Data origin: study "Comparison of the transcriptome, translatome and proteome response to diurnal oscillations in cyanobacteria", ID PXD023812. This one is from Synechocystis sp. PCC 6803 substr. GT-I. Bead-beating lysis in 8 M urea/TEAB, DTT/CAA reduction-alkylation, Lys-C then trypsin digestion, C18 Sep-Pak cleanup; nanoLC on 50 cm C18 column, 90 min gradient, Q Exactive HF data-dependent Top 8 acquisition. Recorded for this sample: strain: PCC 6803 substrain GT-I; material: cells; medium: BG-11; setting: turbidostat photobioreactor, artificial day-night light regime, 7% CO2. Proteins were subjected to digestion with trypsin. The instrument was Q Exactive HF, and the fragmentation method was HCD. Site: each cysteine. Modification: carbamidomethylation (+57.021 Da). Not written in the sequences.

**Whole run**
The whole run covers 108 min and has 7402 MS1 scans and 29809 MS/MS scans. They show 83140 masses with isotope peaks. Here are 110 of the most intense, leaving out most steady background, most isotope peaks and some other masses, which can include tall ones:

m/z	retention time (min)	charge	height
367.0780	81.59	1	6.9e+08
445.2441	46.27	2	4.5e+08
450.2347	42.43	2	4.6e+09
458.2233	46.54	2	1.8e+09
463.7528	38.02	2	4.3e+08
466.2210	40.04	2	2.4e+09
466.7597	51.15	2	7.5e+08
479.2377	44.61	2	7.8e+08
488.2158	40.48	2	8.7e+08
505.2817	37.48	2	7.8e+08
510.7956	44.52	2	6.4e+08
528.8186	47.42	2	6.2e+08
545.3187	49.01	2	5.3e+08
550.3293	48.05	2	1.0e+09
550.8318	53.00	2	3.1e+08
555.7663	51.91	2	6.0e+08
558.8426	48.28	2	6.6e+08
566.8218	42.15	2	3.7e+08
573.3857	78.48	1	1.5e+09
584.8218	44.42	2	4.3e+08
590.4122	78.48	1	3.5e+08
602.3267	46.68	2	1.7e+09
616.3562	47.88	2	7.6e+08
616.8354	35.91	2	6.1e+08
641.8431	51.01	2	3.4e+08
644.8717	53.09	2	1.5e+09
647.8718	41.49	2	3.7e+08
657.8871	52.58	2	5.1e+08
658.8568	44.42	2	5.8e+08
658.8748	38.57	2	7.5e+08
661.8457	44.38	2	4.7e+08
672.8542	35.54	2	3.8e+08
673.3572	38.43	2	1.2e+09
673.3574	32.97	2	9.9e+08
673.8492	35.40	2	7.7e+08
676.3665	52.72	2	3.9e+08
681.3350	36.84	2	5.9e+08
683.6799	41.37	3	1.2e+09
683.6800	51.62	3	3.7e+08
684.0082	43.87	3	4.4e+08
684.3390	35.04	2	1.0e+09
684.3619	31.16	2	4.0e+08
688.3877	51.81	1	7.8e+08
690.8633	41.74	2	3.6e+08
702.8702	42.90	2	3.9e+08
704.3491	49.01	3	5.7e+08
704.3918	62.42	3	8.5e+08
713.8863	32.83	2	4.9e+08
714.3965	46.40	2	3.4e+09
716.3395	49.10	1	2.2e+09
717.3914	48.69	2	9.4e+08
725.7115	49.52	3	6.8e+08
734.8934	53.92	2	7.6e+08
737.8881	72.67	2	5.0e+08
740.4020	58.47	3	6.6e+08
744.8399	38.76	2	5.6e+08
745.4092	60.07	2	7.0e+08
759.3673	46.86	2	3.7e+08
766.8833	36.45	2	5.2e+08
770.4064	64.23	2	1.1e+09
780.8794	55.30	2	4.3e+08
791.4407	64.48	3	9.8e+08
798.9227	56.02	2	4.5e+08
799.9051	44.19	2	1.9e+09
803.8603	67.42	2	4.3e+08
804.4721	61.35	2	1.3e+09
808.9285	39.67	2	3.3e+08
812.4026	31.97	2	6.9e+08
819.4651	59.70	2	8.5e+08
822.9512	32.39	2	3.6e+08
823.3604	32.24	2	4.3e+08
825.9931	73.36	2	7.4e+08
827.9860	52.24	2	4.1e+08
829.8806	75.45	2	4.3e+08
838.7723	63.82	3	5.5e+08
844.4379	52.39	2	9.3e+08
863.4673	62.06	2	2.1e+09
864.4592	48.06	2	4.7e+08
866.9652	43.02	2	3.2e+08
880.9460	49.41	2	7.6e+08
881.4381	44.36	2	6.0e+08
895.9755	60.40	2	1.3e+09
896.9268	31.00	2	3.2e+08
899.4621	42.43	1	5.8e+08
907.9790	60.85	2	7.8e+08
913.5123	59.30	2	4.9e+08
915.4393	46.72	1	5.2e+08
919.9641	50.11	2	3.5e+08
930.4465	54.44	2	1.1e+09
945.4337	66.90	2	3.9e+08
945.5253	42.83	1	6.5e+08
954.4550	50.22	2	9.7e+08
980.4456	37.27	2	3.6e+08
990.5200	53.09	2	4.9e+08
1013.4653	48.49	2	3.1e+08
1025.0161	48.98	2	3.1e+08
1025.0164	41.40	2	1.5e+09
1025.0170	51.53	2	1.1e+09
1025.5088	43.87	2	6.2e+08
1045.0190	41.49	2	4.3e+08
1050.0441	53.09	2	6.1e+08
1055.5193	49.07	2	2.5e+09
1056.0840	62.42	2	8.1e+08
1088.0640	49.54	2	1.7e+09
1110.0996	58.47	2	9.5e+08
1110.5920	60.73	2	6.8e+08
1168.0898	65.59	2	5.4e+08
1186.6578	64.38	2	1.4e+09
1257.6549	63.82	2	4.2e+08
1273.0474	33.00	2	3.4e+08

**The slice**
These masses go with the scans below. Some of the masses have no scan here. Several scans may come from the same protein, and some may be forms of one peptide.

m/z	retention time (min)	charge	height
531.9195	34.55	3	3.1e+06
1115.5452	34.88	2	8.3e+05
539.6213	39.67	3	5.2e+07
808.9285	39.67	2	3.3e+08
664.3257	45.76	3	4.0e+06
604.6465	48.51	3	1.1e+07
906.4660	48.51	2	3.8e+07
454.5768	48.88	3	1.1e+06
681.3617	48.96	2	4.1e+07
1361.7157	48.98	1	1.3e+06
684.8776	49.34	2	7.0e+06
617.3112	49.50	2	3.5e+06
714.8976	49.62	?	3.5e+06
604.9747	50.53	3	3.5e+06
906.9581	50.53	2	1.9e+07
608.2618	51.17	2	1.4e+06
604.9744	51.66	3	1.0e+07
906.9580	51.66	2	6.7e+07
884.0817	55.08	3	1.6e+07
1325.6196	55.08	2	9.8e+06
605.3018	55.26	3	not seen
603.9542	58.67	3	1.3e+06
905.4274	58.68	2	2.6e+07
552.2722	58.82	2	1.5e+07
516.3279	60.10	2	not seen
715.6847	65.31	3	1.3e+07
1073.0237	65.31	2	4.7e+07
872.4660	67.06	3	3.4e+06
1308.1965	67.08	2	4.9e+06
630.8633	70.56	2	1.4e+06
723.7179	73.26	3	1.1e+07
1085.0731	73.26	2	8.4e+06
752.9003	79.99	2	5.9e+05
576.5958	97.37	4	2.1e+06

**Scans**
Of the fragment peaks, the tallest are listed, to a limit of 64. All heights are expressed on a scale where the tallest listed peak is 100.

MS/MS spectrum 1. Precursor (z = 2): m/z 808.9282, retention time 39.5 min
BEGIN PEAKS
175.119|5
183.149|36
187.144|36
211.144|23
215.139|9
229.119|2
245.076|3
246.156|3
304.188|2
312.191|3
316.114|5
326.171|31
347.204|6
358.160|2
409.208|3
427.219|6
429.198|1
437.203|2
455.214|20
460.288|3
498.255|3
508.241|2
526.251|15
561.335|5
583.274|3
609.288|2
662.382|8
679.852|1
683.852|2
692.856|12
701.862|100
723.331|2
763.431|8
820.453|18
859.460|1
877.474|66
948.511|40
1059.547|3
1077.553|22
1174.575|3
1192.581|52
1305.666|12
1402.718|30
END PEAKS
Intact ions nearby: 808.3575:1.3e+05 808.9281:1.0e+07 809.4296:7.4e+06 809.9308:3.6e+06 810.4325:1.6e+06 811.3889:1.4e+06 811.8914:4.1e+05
Assignment: TIPLDEAGGTTTLTAR
Chance of being right: 99%
Other contenders: nothing close
From: Photosystem II extrinsic protein V (psbV, Q55013)
Matched peaks:
175.12: y1
246.16: y2
347.20: y3
460.29: y4
561.34: y5
662.38: y6
763.43: y7
820.45: y8
877.47: y9
948.51: y10
1077.55: y11
1192.58: y12
1305.67: y13
1402.72: y14
701.86: y14++
215.14: b2
312.19: b3
859.46: y9-H2O
1059.55: y11-H2O
1174.58: y12-H2O
692.86: y14-H2O++
187.14: a2
183.15: internal IP-CO
211.14: internal IP
229.12: internal LD
245.08: internal DE
316.11: internal DEA
326.17: internal PLD
358.16: internal LDE
429.20: internal LDEA
455.21: internal PLDE
526.25: internal PLDEA
583.27: internal PLDEAG

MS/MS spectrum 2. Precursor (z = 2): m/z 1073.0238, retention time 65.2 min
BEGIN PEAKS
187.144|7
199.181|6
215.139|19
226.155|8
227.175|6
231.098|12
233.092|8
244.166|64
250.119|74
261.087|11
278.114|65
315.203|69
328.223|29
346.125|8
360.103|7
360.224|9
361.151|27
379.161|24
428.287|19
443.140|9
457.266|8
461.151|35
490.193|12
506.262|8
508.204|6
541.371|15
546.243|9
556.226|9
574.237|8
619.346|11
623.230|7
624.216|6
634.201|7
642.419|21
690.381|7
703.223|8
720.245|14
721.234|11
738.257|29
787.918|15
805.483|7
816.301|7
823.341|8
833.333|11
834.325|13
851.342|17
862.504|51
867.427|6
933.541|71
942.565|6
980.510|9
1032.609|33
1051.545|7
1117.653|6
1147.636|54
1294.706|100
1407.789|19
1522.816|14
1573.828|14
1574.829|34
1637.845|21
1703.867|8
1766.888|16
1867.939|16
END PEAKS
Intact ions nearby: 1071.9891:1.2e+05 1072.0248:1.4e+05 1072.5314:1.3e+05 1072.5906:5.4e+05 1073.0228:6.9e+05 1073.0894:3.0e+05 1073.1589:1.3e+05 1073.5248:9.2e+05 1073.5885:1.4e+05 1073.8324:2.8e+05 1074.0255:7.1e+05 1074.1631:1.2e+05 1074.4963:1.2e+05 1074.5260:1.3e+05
Assignment: NYTEDDIFDVAGYTLIAPK
Chance of being right: 99%
Other contenders: nothing close
From: Photosystem II extrinsic protein V (psbV, Q55013)
Matched peaks:
244.17: y2
315.20: y3
428.29: y4
541.37: y5
642.42: y6
805.48: y7
862.50: y8
933.54: y9
1032.61: y10
1147.64: y11
1294.71: y12
1407.79: y13
1522.82: y14
1637.85: y15
1766.89: y16
1867.94: y17
278.11: b2
379.16: b3
508.20: b4
623.23: b5
738.26: b6
851.34: b7
226.16: y2-H2O
261.09: b2-NH3
361.15: b3-H2O
490.19: b4-H2O
720.25: b6-H2O
721.23: b6-NH3
833.33: b7-H2O
250.12: a2
823.34: a7
187.14: internal TL-CO
199.18: internal LI-CO
215.14: internal TL
227.18: internal LI
231.10: internal TE
328.22: internal TLI
346.13: internal TED
360.10: internal EDD
461.15: internal TEDD

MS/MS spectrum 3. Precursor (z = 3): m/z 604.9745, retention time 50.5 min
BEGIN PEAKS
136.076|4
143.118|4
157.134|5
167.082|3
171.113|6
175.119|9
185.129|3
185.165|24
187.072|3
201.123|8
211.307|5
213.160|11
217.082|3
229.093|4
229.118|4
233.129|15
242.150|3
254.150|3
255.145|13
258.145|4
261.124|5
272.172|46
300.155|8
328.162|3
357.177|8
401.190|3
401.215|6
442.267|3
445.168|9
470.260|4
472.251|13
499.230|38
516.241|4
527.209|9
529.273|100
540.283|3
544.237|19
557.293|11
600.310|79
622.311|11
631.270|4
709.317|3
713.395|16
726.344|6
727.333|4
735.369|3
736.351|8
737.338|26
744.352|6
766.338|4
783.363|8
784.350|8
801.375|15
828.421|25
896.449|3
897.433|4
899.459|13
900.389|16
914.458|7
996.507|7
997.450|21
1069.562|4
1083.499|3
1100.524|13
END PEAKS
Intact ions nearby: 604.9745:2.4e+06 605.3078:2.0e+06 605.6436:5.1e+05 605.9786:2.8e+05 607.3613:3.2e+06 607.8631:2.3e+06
Assignment: TN[Deamidated]NNVSLGLADLAGAEPR
Chance of being right: 90%
Other contenders: TNN[Deamidated]NVSLGLADLAGAEPR - 5%
From: Photosystem II extrinsic protein V (psbV, Q55013)
Matched peaks (top candidate):
175.12: y1
272.17: y2
401.22: y3
472.25: y4
529.27: y5
600.31: y6
713.40: y7
828.42: y8
899.46: y9
1069.56: y11
217.08: b2
445.17: b4
544.24: b5
631.27: b6
744.35: b7
801.38: b8
914.46: b9
1100.52: b11
255.15: y2-NH3
527.21: b5-NH3
726.34: b7-H2O
727.33: b7-NH3
783.36: b8-H2O
784.35: b8-NH3
896.45: b9-H2O
897.43: b9-NH3
1083.50: b11-NH3
516.24: a5
143.12: internal LG-CO
157.13: internal LA-CO
171.11: internal LG
185.13: internal LA
187.07: internal AD
201.12: internal SL
229.09: internal NN
229.12: internal DL
242.15: internal GLA
258.15: internal SLG
300.16: internal LAD
328.16: internal NNV
357.18: internal GLAD

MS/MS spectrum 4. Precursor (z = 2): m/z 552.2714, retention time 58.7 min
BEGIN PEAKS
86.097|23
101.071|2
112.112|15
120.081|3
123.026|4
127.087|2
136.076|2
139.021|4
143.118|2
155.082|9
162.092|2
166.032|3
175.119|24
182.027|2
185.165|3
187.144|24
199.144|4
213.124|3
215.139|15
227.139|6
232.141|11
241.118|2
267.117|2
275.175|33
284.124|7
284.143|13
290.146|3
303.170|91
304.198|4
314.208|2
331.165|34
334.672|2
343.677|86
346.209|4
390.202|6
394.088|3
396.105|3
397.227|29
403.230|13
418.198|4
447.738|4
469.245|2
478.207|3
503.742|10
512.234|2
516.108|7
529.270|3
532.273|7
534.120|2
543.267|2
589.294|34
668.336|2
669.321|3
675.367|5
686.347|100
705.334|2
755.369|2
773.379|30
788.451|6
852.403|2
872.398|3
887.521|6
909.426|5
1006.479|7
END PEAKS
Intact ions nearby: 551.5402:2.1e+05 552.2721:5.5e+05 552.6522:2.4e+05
Assignment: PPGFNLMDGR
Chance of being right: 80%
Other contenders: nothing close
From: Putative thylakoid lumen peptidyl-prolyl cis-trans isomerase sll0408 (sll0408, Q55118), if the peptide is right
Matched peaks:
175.12: y1
232.14: y2
478.21: y4
705.33: y6
852.40: y7
909.43: y8
1006.48: y9
503.74: y9++
872.40: b8
543.27: parent-H2O++
86.10: Imm-L/I
120.08: Imm-F

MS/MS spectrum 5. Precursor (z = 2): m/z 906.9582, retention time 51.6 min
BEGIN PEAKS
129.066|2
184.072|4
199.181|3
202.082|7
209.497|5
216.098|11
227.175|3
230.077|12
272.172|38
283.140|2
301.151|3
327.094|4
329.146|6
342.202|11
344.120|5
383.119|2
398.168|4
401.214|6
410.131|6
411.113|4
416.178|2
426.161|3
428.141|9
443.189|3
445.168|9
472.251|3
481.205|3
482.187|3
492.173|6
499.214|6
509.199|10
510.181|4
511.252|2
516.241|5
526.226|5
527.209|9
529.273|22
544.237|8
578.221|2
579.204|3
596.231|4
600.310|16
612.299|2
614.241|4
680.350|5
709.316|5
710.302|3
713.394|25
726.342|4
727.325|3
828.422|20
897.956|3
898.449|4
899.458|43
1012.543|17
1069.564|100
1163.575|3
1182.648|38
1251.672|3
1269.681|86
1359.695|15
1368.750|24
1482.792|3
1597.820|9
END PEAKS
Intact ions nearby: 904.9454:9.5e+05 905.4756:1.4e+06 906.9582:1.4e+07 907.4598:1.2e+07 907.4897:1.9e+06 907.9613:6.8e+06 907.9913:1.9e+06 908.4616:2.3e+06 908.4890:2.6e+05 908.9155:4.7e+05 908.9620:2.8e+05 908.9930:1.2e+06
The same neutral mass as scan 3, in a different charge state. A modification may sit on another residue here, which would move the fragments between the two sites. Shared peaks include that scan's y3, y4, y5, y6, y7, y8, y9 and y11.
Assignment: TNN[Deamidated]NVSLGLADLAGAEPR
Chance of being right: 95%
Other contenders: nothing close
From: Photosystem II extrinsic protein V (psbV, Q55013)
Matched peaks:
272.17: y2
401.21: y3
472.25: y4
529.27: y5
600.31: y6
713.39: y7
828.42: y8
899.46: y9
1012.54: y10
1069.56: y11
1182.65: y12
1269.68: y13
1368.75: y14
1482.79: y15
1597.82: y16
216.10: b2
445.17: b4
544.24: b5
1251.67: y13-H2O
428.14: b4-NH3
526.23: b5-H2O
527.21: b5-NH3
614.24: b6-NH3
726.34: b7-H2O
727.33: b7-NH3
516.24: a5
897.96: parent-H2O++
898.45: parent-NH3++
129.07: internal AG
202.08: internal NN[Deamidated]-CO
230.08: internal NN[Deamidated]
283.14: internal NVS-H2O
301.15: internal NVS
329.15: internal N[Deamidated]NV
344.12: internal NN[Deamidated]N
416.18: internal N[Deamidated]NVS
443.19: internal NN[Deamidated]NV

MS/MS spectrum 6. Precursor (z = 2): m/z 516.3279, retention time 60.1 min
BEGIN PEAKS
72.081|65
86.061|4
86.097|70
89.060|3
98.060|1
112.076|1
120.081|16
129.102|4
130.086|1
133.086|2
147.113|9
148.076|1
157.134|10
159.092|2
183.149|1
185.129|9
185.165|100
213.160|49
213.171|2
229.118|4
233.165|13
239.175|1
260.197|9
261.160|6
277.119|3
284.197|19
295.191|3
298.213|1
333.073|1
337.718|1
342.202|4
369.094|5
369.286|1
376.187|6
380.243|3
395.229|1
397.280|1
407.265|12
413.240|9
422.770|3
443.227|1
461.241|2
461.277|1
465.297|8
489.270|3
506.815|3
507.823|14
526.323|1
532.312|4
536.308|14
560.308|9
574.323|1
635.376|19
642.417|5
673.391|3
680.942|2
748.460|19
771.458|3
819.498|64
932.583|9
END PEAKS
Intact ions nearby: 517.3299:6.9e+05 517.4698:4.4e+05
Assignment: VLALVEFLK
Chance of being right: 99%
Other contenders: nothing close
From: Photosystem II extrinsic protein V (psbV, Q55013)
Matched peaks:
147.11: y1
260.20: y2
407.27: y3
536.31: y4
635.38: y5
748.46: y6
819.50: y7
932.58: y8
213.16: b2
284.20: b3
397.28: b4
129.10: y1-H2O
130.09: y1-NH3
185.17: a2
369.29: a4
157.13: internal LA-CO
185.13: internal LA
229.12: internal VE
233.17: internal FL-CO
261.16: internal FL
277.12: internal EF
298.21: internal LAL
342.20: internal LVE
376.19: internal VEF
413.24: internal ALVE
489.27: internal LVEF
72.08: Imm-V
86.10: Imm-L/I
120.08: Imm-F

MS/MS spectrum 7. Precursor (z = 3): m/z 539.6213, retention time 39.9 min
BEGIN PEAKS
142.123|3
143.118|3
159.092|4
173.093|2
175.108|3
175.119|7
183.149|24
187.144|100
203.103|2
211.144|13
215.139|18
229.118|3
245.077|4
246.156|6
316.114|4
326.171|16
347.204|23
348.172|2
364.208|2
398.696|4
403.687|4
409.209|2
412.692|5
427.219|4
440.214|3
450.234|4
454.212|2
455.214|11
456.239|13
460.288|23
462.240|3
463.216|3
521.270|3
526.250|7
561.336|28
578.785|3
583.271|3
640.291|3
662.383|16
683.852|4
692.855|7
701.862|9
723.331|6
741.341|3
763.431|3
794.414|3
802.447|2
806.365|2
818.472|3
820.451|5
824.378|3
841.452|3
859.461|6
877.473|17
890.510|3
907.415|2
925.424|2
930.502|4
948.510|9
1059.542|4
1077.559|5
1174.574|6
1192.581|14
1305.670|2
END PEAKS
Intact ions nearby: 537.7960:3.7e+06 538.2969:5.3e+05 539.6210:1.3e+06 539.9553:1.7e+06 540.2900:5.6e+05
Same neutral mass as scan 1, in a different charge state and at about the same time. The peaks in common include scan 1's y7, y8, y9, y10, y11, y12, y13 and y14++.
Assignment: TIPLDEAGGTTTLTAR
Chance of being right: 99%
Other contenders: nothing close
From: Photosystem II extrinsic protein V (psbV, Q55013)
Matched peaks:
175.12: y1
246.16: y2
347.20: y3
460.29: y4
561.34: y5
662.38: y6
763.43: y7
820.45: y8
877.47: y9
948.51: y10
1077.56: y11
1192.58: y12
1305.67: y13
701.86: y14++
215.14: b2
802.45: y8-H2O
859.46: y9-H2O
930.50: y10-H2O
1059.54: y11-H2O
1174.57: y12-H2O
692.86: y14-H2O++
187.14: a2
173.09: internal TA
175.11: internal TT-CO
183.15: internal IP-CO
203.10: internal TT
211.14: internal IP
229.12: internal LD
245.08: internal DE
316.11: internal DEA
326.17: internal PLD
455.21: internal PLDE
526.25: internal PLDEA
583.27: internal PLDEAG

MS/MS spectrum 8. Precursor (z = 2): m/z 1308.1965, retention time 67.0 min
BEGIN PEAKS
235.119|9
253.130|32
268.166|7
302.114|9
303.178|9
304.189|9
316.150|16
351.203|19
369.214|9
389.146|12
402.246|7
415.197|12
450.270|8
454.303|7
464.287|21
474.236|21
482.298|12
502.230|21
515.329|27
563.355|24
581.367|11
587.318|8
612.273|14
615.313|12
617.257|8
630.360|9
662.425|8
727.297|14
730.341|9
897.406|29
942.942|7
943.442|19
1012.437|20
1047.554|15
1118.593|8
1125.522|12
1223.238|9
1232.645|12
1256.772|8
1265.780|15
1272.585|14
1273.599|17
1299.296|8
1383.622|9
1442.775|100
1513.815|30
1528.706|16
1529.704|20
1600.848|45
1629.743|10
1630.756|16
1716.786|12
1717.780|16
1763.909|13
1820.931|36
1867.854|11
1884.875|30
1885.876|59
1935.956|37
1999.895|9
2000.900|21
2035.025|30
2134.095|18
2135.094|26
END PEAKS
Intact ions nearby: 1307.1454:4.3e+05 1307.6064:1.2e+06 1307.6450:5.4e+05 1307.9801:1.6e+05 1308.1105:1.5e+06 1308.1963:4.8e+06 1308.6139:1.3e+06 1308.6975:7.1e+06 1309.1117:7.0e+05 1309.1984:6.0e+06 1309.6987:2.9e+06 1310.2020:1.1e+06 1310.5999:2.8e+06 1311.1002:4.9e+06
Assignment: GPLTIVVDGYSAPINAGNFVDLVQR
Chance of being right: 99%
Other contenders: nothing close
From: Putative thylakoid lumen peptidyl-prolyl cis-trans isomerase sll0408 (sll0408, Q55118)
Matched peaks:
303.18: y2
402.25: y3
515.33: y4
630.36: y5
1047.55: y9
1118.59: y10
1232.65: y11
1442.78: y13
1513.82: y14
1600.85: y15
1763.91: y16
1820.93: y17
1935.96: y18
2035.03: y19
2134.10: y20
268.17: b3
369.21: b4
482.30: b5
581.37: b6
351.20: b4-H2O
464.29: b5-H2O
563.36: b6-H2O
662.43: b7-H2O
454.30: a5
2135.09: y20 13C

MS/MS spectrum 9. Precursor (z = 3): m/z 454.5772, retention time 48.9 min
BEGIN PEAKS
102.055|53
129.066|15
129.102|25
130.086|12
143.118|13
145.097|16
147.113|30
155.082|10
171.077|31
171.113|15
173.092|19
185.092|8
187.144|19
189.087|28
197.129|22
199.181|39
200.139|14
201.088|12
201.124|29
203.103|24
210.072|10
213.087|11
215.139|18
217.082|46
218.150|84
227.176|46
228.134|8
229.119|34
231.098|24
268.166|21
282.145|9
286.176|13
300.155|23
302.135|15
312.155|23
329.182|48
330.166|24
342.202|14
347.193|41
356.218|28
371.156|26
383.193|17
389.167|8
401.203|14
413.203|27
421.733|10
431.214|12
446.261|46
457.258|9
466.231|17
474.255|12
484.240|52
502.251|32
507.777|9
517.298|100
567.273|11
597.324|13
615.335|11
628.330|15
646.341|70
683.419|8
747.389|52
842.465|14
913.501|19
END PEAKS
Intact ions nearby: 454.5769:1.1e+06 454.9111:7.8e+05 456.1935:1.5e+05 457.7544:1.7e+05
Assignment: TDLTALTEAVEAK
Chance of being right: 99%
Other contenders: nothing close
From: Putative thylakoid lumen peptidyl-prolyl cis-trans isomerase sll0408 (sll0408, Q55118)
Matched peaks:
147.11: y1
218.15: y2
347.19: y3
446.26: y4
517.30: y5
646.34: y6
747.39: y7
217.08: b2
330.17: b3
431.21: b4
502.25: b5
615.34: b6
129.10: y1-H2O
130.09: y1-NH3
200.14: y2-H2O
201.12: y2-NH3
329.18: y3-H2O
628.33: y6-H2O
842.47: y8-H2O
421.73: y8-H2O++
913.50: y9-H2O
457.26: y9-H2O++
507.78: y10-H2O++
312.16: b3-H2O
413.20: b4-H2O
484.24: b5-H2O
597.32: b6-H2O
189.09: a2
474.26: a5
143.12: internal AV-CO
145.10: internal TA-CO
155.08: internal TA-H2O
171.11: internal AV
173.09: internal TA
187.14: internal LT-CO
197.13: internal LT-H2O
201.09: internal EA
203.10: internal TE-CO
213.09: internal TE-H2O
215.14: internal LT
229.12: internal DL
231.10: internal TE
268.17: internal LTA-H2O
282.15: internal EAV-H2O
286.18: internal LTA
300.16: internal EAV
302.14: internal TEA
401.20: internal DLTA
102.06: Imm-E

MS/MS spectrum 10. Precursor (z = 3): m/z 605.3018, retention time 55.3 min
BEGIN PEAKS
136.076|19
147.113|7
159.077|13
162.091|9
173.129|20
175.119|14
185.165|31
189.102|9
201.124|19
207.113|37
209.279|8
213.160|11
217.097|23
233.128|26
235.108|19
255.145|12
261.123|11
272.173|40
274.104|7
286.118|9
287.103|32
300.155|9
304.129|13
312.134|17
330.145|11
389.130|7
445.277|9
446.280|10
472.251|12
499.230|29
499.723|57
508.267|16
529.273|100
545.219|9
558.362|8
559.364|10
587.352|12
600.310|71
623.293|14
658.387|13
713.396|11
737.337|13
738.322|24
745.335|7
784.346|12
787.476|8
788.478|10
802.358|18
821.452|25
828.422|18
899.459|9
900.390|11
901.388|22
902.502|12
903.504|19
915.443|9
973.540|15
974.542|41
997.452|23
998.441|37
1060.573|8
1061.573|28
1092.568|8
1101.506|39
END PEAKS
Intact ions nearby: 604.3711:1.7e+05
Assignment: TN[Deamidated]N[Deamidated]NVSLGLADLAGAEPR
Chance of being right: 35%
Other contenders: TN[Deamidated]NN[Deamidated]VSLGLADLAGAEPR - 35%; TNN[Deamidated]N[Deamidated]VSLGLADLAGAEPR - 25%
From: Photosystem II extrinsic protein V (psbV, Q55013)
Matched peaks (top candidate):
175.12: y1
272.17: y2
472.25: y4
529.27: y5
600.31: y6
713.40: y7
828.42: y8
899.46: y9
545.22: b5
745.34: b7
802.36: b8
915.44: b9
1101.51: b11
255.15: y2-NH3
784.35: b8-H2O
300.16: internal LAD

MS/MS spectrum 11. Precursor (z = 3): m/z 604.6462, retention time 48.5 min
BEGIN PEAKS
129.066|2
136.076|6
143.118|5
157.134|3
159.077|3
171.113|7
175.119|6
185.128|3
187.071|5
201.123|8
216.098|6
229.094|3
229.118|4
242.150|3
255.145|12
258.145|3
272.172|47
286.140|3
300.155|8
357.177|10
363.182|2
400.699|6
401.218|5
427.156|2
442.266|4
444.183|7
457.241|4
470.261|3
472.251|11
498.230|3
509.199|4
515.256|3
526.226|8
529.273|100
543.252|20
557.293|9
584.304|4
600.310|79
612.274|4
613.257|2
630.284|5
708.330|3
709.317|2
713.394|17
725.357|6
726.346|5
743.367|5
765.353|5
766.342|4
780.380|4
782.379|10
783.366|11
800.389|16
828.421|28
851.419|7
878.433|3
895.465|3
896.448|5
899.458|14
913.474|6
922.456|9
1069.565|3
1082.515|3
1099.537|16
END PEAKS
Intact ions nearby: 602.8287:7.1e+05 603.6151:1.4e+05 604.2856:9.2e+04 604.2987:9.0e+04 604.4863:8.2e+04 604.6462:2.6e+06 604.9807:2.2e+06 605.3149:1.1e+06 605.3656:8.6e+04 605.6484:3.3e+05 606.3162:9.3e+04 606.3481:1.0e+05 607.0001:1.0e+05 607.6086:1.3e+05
Compared with scan 3, this peptide measures about 0.98 Da lighter. Shared peaks include scan 3's y3, y4, y5, y6, y7, y8, y9 and y11. Shifted by that mass: that scan's b2 to 216.10, b4 to 444.18, b5 to 543.25, b6 to 630.28, b7 to 743.37.
Assignment: TNNNVSLGLADLAGAEPR
Chance of being right: 99%
Other contenders: nothing close
From: Photosystem II extrinsic protein V (psbV, Q55013)
Matched peaks:
175.12: y1
272.17: y2
401.22: y3
472.25: y4
529.27: y5
600.31: y6
713.39: y7
828.42: y8
899.46: y9
1069.57: y11
216.10: b2
444.18: b4
543.25: b5
630.28: b6
743.37: b7
800.39: b8
913.47: b9
1099.54: b11
255.15: y2-NH3
427.16: b4-NH3
526.23: b5-NH3
612.27: b6-H2O
613.26: b6-NH3
725.36: b7-H2O
726.35: b7-NH3
782.38: b8-H2O
783.37: b8-NH3
895.47: b9-H2O
896.45: b9-NH3
1082.52: b11-NH3
515.26: a5
129.07: internal AG
143.12: internal LG-CO
157.13: internal LA-CO
159.08: internal AD-CO
171.11: internal LG
185.13: internal LA
187.07: internal AD
201.12: internal SL
229.09: internal NN
229.12: internal DL
242.15: internal GLA
258.15: internal SLG
300.16: internal LAD
357.18: internal GLAD

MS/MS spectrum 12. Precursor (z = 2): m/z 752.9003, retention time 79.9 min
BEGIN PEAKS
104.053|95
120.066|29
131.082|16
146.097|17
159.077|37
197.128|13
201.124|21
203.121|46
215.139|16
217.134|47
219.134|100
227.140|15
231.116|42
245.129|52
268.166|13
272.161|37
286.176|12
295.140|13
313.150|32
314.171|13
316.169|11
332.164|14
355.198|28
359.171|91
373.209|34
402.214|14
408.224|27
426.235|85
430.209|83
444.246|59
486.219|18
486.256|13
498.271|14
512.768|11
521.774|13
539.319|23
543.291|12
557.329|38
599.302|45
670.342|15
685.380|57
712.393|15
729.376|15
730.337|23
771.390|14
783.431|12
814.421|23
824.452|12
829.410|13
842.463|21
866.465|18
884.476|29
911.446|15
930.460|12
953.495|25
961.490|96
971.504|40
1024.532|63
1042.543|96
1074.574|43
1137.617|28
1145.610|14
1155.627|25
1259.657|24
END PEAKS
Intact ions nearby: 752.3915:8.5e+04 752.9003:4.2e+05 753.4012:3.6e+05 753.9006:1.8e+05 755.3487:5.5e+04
Assignment: SALTAIGDLEALMVT
Chance of being right: 99%
Other contenders: nothing close
From: Putative thylakoid lumen peptidyl-prolyl cis-trans isomerase sll0408 (sll0408, Q55118)
Matched peaks:
120.07: y1
219.13: y2
159.08: b2
272.16: b3
373.21: b4
444.25: b5
557.33: b6
729.38: b8
842.46: b9
971.50: b10
1042.54: b11
1155.63: b12
201.12: y2-H2O
332.16: y3-H2O
930.46: y9-H2O
355.20: b4-H2O
426.24: b5-H2O
539.32: b6-H2O
824.45: b9-H2O
953.50: b10-H2O
1024.53: b11-H2O
1137.62: b12-H2O
131.08: a2
197.13: internal LT-H2O
203.12: internal MV-CO
215.14: internal LT
231.12: internal MV
268.17: internal ALT-H2O
286.18: internal ALT
314.17: internal LEA
316.17: internal ALM
104.05: Imm-M

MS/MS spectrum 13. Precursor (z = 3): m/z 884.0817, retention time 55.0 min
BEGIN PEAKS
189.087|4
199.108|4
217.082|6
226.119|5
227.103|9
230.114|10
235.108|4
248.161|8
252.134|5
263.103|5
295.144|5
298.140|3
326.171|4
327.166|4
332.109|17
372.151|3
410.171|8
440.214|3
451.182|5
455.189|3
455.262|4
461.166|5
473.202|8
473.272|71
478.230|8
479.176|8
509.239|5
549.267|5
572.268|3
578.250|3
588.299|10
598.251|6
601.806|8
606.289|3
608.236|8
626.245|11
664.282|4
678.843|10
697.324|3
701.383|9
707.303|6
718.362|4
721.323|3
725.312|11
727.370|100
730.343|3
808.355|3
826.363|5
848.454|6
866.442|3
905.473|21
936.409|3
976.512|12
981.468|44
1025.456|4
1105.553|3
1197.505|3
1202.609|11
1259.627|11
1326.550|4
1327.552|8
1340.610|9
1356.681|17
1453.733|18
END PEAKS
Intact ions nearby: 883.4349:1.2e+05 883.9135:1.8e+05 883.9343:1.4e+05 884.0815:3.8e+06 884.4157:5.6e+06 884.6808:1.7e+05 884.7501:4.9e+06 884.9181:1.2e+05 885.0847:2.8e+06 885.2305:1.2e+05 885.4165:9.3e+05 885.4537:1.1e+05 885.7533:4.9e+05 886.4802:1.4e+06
Assignment: SEDFFVTQAGDPPGPEAGFIDPQTK
Chance of being right: 99%
Other contenders: nothing close
From: Putative thylakoid lumen peptidyl-prolyl cis-trans isomerase sll0408 (sll0408, Q55118)
Matched peaks:
248.16: y2
473.27: y4
588.30: y5
701.38: y6
848.45: y7
905.47: y8
976.51: y9
1105.55: y10
1202.61: y11
601.81: y11++
1259.63: y12
1356.68: y13
678.84: y13++
1453.73: y14
727.37: y14++
217.08: b2
332.11: b3
479.18: b4
626.25: b5
725.31: b6
826.36: b7
1025.46: b9
1197.51: b11
455.26: y4-H2O
718.36: y14-H2O++
461.17: b4-H2O
608.24: b5-H2O
707.30: b6-H2O
808.36: b7-H2O
936.41: b8-H2O
189.09: a2
451.18: a4
598.25: a5
697.32: a6
199.11: internal PE-CO
226.12: internal PQ
227.10: internal PE
230.11: internal TQ
235.11: internal DF-CO
252.13: internal PPG
263.10: internal DF
295.14: internal FF
298.14: internal PEA
326.17: internal IDP
327.17: internal PQT
372.15: internal QAGD
410.17: internal DFF
478.23: internal PPGPE
509.24: internal DFFV
549.27: internal PPGPEA

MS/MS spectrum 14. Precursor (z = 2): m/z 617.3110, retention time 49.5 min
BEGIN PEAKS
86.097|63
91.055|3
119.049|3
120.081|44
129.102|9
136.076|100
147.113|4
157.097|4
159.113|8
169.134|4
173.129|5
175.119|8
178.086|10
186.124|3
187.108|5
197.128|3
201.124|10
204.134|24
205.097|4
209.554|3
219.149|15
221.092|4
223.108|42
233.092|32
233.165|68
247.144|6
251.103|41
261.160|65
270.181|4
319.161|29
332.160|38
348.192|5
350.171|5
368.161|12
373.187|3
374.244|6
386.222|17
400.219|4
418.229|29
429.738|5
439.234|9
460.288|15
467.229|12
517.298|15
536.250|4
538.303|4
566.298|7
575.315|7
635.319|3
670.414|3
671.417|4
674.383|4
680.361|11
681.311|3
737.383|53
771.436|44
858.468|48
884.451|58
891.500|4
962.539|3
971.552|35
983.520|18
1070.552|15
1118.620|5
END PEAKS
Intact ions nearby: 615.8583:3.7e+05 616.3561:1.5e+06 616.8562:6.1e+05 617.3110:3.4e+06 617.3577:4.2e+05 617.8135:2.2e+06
Assignment: YSVFGYVVDGK
Chance of being right: 99%
Other contenders: nothing close
From: Putative thylakoid lumen peptidyl-prolyl cis-trans isomerase sll0408 (sll0408, Q55118)
Matched peaks:
147.11: y1
204.13: y2
319.16: y3
418.23: y4
517.30: y5
680.36: y6
737.38: y7
884.45: y8
983.52: y9
1070.55: y10
251.10: b2
350.17: b3
129.10: y1-H2O
186.12: y2-H2O
187.11: y2-NH3
400.22: y4-H2O
233.09: b2-H2O
332.16: b3-H2O
536.25: b5-H2O
223.11: a2
205.10: internal FG
219.15: internal VF-CO
221.09: internal GY
247.14: internal VF
368.16: internal FGY
467.23: internal VFGY
120.08: Imm-F
136.08: Imm-Y
Apparently also in the isolation window: IFISPVDSVVR (2+), giving y1 175.12, b2 261.16, b3 374.24, y4 460.29, y5 575.32, y6 674.38, y7 771.44, y8 858.47, y9 971.55, y10 1118.62

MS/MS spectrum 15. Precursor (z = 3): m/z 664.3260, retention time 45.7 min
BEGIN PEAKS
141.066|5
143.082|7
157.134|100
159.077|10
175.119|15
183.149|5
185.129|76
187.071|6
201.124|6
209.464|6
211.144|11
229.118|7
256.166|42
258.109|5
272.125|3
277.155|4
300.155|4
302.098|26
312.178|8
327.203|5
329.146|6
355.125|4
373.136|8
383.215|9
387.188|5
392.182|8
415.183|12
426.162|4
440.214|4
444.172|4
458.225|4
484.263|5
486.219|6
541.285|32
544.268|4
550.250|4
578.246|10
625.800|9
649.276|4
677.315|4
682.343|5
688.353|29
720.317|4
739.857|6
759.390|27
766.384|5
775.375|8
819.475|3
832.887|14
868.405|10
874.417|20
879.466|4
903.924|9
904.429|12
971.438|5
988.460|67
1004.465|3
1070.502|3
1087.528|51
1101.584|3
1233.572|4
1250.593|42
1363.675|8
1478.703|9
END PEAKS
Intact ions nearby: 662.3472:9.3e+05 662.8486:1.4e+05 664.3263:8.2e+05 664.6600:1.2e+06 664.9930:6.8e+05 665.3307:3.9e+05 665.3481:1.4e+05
Assignment: no confident match

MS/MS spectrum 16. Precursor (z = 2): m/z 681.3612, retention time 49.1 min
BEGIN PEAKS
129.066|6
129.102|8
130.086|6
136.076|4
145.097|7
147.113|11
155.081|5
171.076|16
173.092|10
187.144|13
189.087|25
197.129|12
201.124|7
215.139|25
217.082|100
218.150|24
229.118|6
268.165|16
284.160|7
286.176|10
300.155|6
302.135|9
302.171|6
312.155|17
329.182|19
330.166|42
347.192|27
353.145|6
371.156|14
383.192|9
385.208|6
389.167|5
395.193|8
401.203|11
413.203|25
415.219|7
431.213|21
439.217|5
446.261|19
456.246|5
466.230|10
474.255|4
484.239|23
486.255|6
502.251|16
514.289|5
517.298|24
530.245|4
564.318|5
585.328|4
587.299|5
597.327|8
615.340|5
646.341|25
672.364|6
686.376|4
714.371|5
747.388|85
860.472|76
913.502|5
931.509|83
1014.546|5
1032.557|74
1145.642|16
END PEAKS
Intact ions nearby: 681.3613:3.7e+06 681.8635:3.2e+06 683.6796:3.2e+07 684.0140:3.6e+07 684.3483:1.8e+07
Same neutral mass as scan 9, at another charge and at about the same time. Shared peaks include that scan's b6, y1, y2, y3, y4, y5, y6 and y7.
Assignment: TDLTALTEAVEAK
Chance of being right: 99%
Other contenders: nothing close
From: Putative thylakoid lumen peptidyl-prolyl cis-trans isomerase sll0408 (sll0408, Q55118)
Matched peaks:
147.11: y1
218.15: y2
347.19: y3
446.26: y4
517.30: y5
646.34: y6
747.39: y7
860.47: y8
931.51: y9
1032.56: y10
1145.64: y11
217.08: b2
330.17: b3
431.21: b4
502.25: b5
615.34: b6
129.10: y1-H2O
130.09: y1-NH3
201.12: y2-NH3
329.18: y3-H2O
913.50: y9-H2O
1014.55: y10-H2O
564.32: y11-H2O++
312.16: b3-H2O
413.20: b4-H2O
484.24: b5-H2O
597.33: b6-H2O
189.09: a2
302.17: a3
474.26: a5
145.10: internal TA-CO
155.08: internal TA-H2O
173.09: internal TA
187.14: internal LT-CO
197.13: internal LT-H2O
215.14: internal LT
229.12: internal DL
268.17: internal LTA-H2O
286.18: internal LTA
300.16: internal EAV
302.14: internal TEA
401.20: internal DLTA
415.22: internal ALTE

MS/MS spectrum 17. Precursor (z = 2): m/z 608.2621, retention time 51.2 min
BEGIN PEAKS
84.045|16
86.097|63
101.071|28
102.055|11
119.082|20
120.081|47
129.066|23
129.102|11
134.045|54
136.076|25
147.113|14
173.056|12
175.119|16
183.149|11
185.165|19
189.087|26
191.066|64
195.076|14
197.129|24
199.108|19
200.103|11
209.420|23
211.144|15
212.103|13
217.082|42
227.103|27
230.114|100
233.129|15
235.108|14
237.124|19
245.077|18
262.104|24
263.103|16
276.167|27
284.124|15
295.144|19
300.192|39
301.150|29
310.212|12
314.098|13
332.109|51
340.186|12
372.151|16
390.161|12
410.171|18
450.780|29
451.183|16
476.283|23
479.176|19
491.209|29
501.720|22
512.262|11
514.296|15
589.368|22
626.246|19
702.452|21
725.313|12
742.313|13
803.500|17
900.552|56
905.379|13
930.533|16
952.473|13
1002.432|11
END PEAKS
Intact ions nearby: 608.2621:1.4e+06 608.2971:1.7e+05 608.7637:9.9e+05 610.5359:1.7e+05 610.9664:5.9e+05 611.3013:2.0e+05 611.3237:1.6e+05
Relative to scan 13, this peptide measures about 1434.71 Da lighter. The peaks in common include that scan's b2, b3, b4, b5 and b6.
Assignment: SEDFFVTQAGD
Chance of being right: 99%
Other contenders: nothing close
From: Putative thylakoid lumen peptidyl-prolyl cis-trans isomerase sll0408 (sll0408, Q55118)
Matched peaks:
134.05: y1
191.07: y2
262.10: y3
390.16: y4
491.21: y5
217.08: b2
332.11: b3
479.18: b4
626.25: b5
725.31: b6
173.06: y2-H2O
372.15: y4-H2O
314.10: b3-H2O
189.09: a2
451.18: a4
301.15: internal TQA
410.17: internal DFF
84.05: Imm-E-H2O
101.07: Imm-Q
102.06: Imm-E
120.08: Imm-F

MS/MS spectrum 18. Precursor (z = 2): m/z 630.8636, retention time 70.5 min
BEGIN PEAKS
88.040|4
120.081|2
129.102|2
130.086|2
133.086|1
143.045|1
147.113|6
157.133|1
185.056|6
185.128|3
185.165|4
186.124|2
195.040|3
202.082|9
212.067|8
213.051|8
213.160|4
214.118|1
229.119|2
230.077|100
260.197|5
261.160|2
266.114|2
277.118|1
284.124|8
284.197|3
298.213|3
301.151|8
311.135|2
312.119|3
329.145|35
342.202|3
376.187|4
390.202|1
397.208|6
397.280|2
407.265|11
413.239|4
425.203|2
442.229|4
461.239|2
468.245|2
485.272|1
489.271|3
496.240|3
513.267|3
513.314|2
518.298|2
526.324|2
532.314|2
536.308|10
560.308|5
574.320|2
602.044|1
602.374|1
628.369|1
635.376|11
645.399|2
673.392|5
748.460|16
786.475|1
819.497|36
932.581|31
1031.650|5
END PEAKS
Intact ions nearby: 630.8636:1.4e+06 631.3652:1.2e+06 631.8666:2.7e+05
Compared with scan 6, this peptide measures about 229.07 Da heavier. Recurring here: that scan's y1, y2, y3, y4, y5, y6, y7 and y8. Moved by the same mass: that scan's b2 to 442.23 (b4 here), b3 to 513.27 (b5 here).
Assignment: DNVLALVEFLK
Chance of being right: 99%
Other contenders: nothing close
From: Photosystem II extrinsic protein V (psbV, Q55013)
Matched peaks:
147.11: y1
260.20: y2
407.27: y3
536.31: y4
635.38: y5
748.46: y6
819.50: y7
932.58: y8
1031.65: y9
230.08: b2
329.15: b3
442.23: b4
513.27: b5
129.10: y1-H2O
130.09: y1-NH3
518.30: y4-H2O
212.07: b2-H2O
213.05: b2-NH3
311.14: b3-H2O
312.12: b3-NH3
425.20: b4-NH3
496.24: b5-NH3
88.04: a1
202.08: a2
301.15: a3
485.27: a5
157.13: internal LA-CO
185.13: internal LA
185.17: internal VL-CO
186.12: internal NV-CO
213.16: internal VL
214.12: internal NV
229.12: internal VE
261.16: internal FL
277.12: internal EF
284.20: internal VLA
298.21: internal LAL
342.20: internal LVE
376.19: internal VEF
390.20: internal EFL
397.28: internal VLAL
413.24: internal ALVE
489.27: internal LVEF
120.08: Imm-F

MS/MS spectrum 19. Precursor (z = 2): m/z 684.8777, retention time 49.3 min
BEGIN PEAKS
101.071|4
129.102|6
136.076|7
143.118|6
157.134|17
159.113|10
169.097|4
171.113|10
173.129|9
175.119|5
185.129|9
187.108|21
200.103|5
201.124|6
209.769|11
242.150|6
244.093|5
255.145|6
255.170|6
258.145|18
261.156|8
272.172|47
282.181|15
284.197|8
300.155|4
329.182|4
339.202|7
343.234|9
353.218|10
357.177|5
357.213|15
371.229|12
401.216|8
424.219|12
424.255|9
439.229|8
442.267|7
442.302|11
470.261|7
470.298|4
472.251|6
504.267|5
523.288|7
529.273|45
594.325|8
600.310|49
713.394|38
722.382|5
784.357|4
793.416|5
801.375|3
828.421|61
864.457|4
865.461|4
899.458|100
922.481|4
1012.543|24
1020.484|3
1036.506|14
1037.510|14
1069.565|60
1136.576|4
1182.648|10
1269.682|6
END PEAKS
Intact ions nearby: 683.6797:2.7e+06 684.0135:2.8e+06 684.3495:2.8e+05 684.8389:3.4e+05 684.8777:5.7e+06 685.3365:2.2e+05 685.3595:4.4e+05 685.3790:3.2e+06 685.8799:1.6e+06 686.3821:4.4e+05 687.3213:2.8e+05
Relative to scan 11, the neutral mass is about 443.18 Da lighter. Shared peaks include scan 11's y3, y4, y5, y6, y7, y8, y9 and y11. Shifted by that mass: that scan's b6 to 187.11 (b2 here), b8 to 357.21 (b4 here), b9 to 470.30 (b5 here).
Assignment: VSLGLADLAGAEPR
Chance of being right: 99%
Other contenders: nothing close
From: Photosystem II extrinsic protein V (psbV, Q55013)
Matched peaks:
175.12: y1
272.17: y2
401.22: y3
472.25: y4
529.27: y5
600.31: y6
713.39: y7
828.42: y8
899.46: y9
1012.54: y10
1069.57: y11
1182.65: y12
1269.68: y13
187.11: b2
357.21: b4
470.30: b5
255.15: y2-NH3
169.10: b2-H2O
282.18: b3-H2O
339.20: b4-H2O
159.11: a2
442.30: a5
143.12: internal LG-CO
157.13: internal LA-CO
171.11: internal LG
173.13: internal SL-CO
185.13: internal LA
200.10: internal AGA
201.12: internal SL
242.15: internal GLA
258.15: internal SLG
284.20: internal LGL
300.16: internal LAD
357.18: internal GLAD
371.23: internal SLGL

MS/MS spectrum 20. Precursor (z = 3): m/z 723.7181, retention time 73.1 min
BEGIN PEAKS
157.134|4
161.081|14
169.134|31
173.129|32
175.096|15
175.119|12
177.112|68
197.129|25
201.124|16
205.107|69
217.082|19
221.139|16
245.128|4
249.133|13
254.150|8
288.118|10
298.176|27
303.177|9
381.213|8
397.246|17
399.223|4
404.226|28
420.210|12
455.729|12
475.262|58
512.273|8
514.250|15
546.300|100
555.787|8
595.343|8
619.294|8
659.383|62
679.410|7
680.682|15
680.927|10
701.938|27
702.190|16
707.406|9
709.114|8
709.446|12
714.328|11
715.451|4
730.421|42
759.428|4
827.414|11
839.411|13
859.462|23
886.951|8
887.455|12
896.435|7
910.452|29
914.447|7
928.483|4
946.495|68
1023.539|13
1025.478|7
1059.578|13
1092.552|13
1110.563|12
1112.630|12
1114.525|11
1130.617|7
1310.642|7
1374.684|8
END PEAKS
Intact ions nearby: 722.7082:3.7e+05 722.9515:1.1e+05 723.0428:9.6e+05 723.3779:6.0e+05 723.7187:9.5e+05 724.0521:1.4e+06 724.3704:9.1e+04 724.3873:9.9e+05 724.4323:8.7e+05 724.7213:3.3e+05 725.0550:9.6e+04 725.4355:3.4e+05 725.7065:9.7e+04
Assignment: SLPVPSTIDEAISEAIAATQR
Chance of being right: 99%
Other contenders: nothing close
From: Slr1702 protein (slr1702, P73200)
Matched peaks:
175.12: y1
303.18: y2
404.23: y3
475.26: y4
546.30: y5
659.38: y6
730.42: y7
859.46: y8
946.50: y9
1059.58: y10
1130.62: y11
1374.68: y13
886.95: y17++
201.12: b2
298.18: b3
397.25: b4
1110.56: b11
928.48: y9-H2O
1092.55: b11-H2O
173.13: a2
169.13: internal PV-CO
197.13: internal PV
217.08: internal SE
288.12: internal SEA
381.21: internal PVPS
399.22: internal PSTI
514.25: internal PSTID
595.34: internal PVPSTI
887.46: y17++ 13C

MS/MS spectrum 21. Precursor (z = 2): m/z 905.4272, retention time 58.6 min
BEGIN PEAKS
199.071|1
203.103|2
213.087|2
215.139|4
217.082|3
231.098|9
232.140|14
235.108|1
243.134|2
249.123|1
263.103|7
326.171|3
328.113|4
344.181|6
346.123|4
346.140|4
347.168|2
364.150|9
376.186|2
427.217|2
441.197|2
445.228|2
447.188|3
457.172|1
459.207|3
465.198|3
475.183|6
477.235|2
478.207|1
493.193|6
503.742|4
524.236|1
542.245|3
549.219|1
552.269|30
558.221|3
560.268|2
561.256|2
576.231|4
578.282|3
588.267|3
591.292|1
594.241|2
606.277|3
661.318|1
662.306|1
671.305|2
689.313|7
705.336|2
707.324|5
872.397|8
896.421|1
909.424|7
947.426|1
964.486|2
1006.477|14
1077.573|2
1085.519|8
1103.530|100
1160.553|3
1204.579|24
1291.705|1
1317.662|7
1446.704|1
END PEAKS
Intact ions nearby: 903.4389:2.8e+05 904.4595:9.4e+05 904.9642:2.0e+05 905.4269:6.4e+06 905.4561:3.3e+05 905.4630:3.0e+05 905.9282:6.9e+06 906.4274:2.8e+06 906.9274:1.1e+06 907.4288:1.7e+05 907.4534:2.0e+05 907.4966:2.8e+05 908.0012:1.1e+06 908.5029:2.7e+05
Assignment: FDTELTPPGFNLMDGR
Chance of being right: 99%
Other contenders: nothing close
From: Putative thylakoid lumen peptidyl-prolyl cis-trans isomerase sll0408 (sll0408, Q55118)
Matched peaks:
232.14: y2
347.17: y3
478.21: y4
591.29: y5
705.34: y6
909.42: y8
1006.48: y9
503.74: y9++
1103.53: y10
552.27: y10++
1204.58: y11
1317.66: y12
1446.70: y13
263.10: b2
364.15: b3
493.19: b4
606.28: b5
707.32: b6
1085.52: y10-H2O
346.14: b3-H2O
475.18: b4-H2O
588.27: b5-H2O
689.31: b6-H2O
235.11: a2
465.20: a4
578.28: a5
896.42: parent-H2O++
199.07: internal DT-H2O
203.10: internal TE-CO
213.09: internal TE-H2O
215.14: internal LT
217.08: internal DT
231.10: internal TE
243.13: internal EL
326.17: internal TEL-H2O
328.11: internal DTE-H2O
344.18: internal TEL
346.12: internal DTE
445.23: internal TELT
459.21: internal DTEL

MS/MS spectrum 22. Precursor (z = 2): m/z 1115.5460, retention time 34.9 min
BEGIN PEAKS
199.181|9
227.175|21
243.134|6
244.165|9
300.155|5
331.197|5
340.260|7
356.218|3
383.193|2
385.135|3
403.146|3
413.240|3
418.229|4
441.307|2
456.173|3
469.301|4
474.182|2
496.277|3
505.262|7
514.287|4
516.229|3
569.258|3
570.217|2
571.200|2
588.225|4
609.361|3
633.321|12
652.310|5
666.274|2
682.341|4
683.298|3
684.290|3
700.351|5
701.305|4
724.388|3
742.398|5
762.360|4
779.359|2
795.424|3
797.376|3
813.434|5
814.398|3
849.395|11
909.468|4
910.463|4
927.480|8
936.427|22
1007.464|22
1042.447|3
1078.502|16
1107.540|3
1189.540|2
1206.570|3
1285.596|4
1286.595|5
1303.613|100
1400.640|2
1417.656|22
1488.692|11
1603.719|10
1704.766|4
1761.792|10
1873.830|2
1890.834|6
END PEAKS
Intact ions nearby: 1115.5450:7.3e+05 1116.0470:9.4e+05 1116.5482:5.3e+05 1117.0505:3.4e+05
Assignment: LLIEGTN[Deamidated]ANPQAASSEGASSSPK
Chance of being right: 99%
Other contenders: nothing close
From: Slr1702 protein (slr1702, P73200)
Matched peaks:
244.17: y2
331.20: y3
418.23: y4
505.26: y5
633.32: y7
762.36: y8
849.40: y9
936.43: y10
1007.46: y11
1078.50: y12
1206.57: y13
1303.61: y14
652.31: y14++
1417.66: y15
1488.69: y16
1603.72: y17
1704.77: y18
1761.79: y19
1890.83: y20
227.18: b2
340.26: b3
469.30: b4
742.40: b7
813.43: b8
927.48: b9
1189.54: y13-NH3
1285.60: y14-H2O
1286.60: y14-NH3
1400.64: y15-NH3
609.36: b6-H2O
724.39: b7-H2O
795.42: b8-H2O
909.47: b9-H2O
199.18: a2
441.31: a4
243.13: internal IE
300.16: internal IEG
356.22: internal LIE
403.15: internal EGTN[Deamidated]
413.24: internal LIEG

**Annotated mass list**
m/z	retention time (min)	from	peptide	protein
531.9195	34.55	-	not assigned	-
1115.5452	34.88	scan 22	LLIEGTN[Deamidated]ANPQAASSEGASSSPK	Slr1702 protein (P73200)
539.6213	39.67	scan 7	TIPLDEAGGTTTLTAR	psbV
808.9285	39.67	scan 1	TIPLDEAGGTTTLTAR	psbV
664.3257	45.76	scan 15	not assigned	-
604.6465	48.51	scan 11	TNNNVSLGLADLAGAEPR	psbV
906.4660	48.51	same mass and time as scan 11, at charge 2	TNNNVSLGLADLAGAEPR	psbV
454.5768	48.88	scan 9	TDLTALTEAVEAK	sll0408
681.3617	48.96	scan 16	TDLTALTEAVEAK	sll0408
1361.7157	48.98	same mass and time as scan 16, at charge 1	TDLTALTEAVEAK	sll0408
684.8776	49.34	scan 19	VSLGLADLAGAEPR	psbV
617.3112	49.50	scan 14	YSVFGYVVDGK	sll0408
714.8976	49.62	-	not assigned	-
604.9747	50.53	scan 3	TN[Deamidated]NNVSLGLADLAGAEPR (site uncertain)	psbV
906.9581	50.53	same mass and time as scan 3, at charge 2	TN[Deamidated]NNVSLGLADLAGAEPR (site uncertain)	psbV
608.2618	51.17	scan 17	SEDFFVTQAGD	sll0408
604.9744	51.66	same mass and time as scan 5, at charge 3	TNN[Deamidated]NVSLGLADLAGAEPR	psbV
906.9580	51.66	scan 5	TNN[Deamidated]NVSLGLADLAGAEPR	psbV
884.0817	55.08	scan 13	SEDFFVTQAGDPPGPEAGFIDPQTK	sll0408
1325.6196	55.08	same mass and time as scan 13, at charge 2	SEDFFVTQAGDPPGPEAGFIDPQTK	sll0408
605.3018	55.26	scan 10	TN[Deamidated]N[Deamidated]NVSLGLADLAGAEPR (site uncertain)	psbV
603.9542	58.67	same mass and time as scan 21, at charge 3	FDTELTPPGFNLMDGR	sll0408
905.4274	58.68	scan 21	FDTELTPPGFNLMDGR	sll0408
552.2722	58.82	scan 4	PPGFNLMDGR (uncertain)	sll0408, if the peptide is right
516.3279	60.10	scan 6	VLALVEFLK	psbV
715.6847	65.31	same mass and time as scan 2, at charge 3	NYTEDDIFDVAGYTLIAPK	psbV
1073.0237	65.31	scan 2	NYTEDDIFDVAGYTLIAPK	psbV
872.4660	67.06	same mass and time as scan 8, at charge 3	GPLTIVVDGYSAPINAGNFVDLVQR	sll0408
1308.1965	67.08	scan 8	GPLTIVVDGYSAPINAGNFVDLVQR	sll0408
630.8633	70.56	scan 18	DNVLALVEFLK	psbV
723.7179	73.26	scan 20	SLPVPSTIDEAISEAIAATQR	Slr1702 protein (P73200)
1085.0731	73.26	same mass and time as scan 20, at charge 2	SLPVPSTIDEAISEAIAATQR	Slr1702 protein (P73200)
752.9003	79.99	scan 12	SALTAIGDLEALMVT	sll0408
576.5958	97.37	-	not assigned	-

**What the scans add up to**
- Scans 1, 2, 3, 5, 6, 7, 10, 11, 18 and 19: 6 peptides of Photosystem II extrinsic protein V (psbV, Q55013). These scans cover residues 34-49, 73-90, 92-102 and 131-149 of its 160 residues.
- Scans 8, 9, 12, 13, 14, 16, 17 and 21: 7 peptides of Putative thylakoid lumen peptidyl-prolyl cis-trans isomerase sll0408 (sll0408, Q55118). These scans cover residues 135-147, 158-172, 201-225, 236-260 and 324-350 of its 379 residues. Scan 4 may belong here too.
- Scans 20 and 22: 2 peptides of Slr1702 protein (slr1702, P73200). These scans cover residues 2-22 and 212-234 of its 251 residues.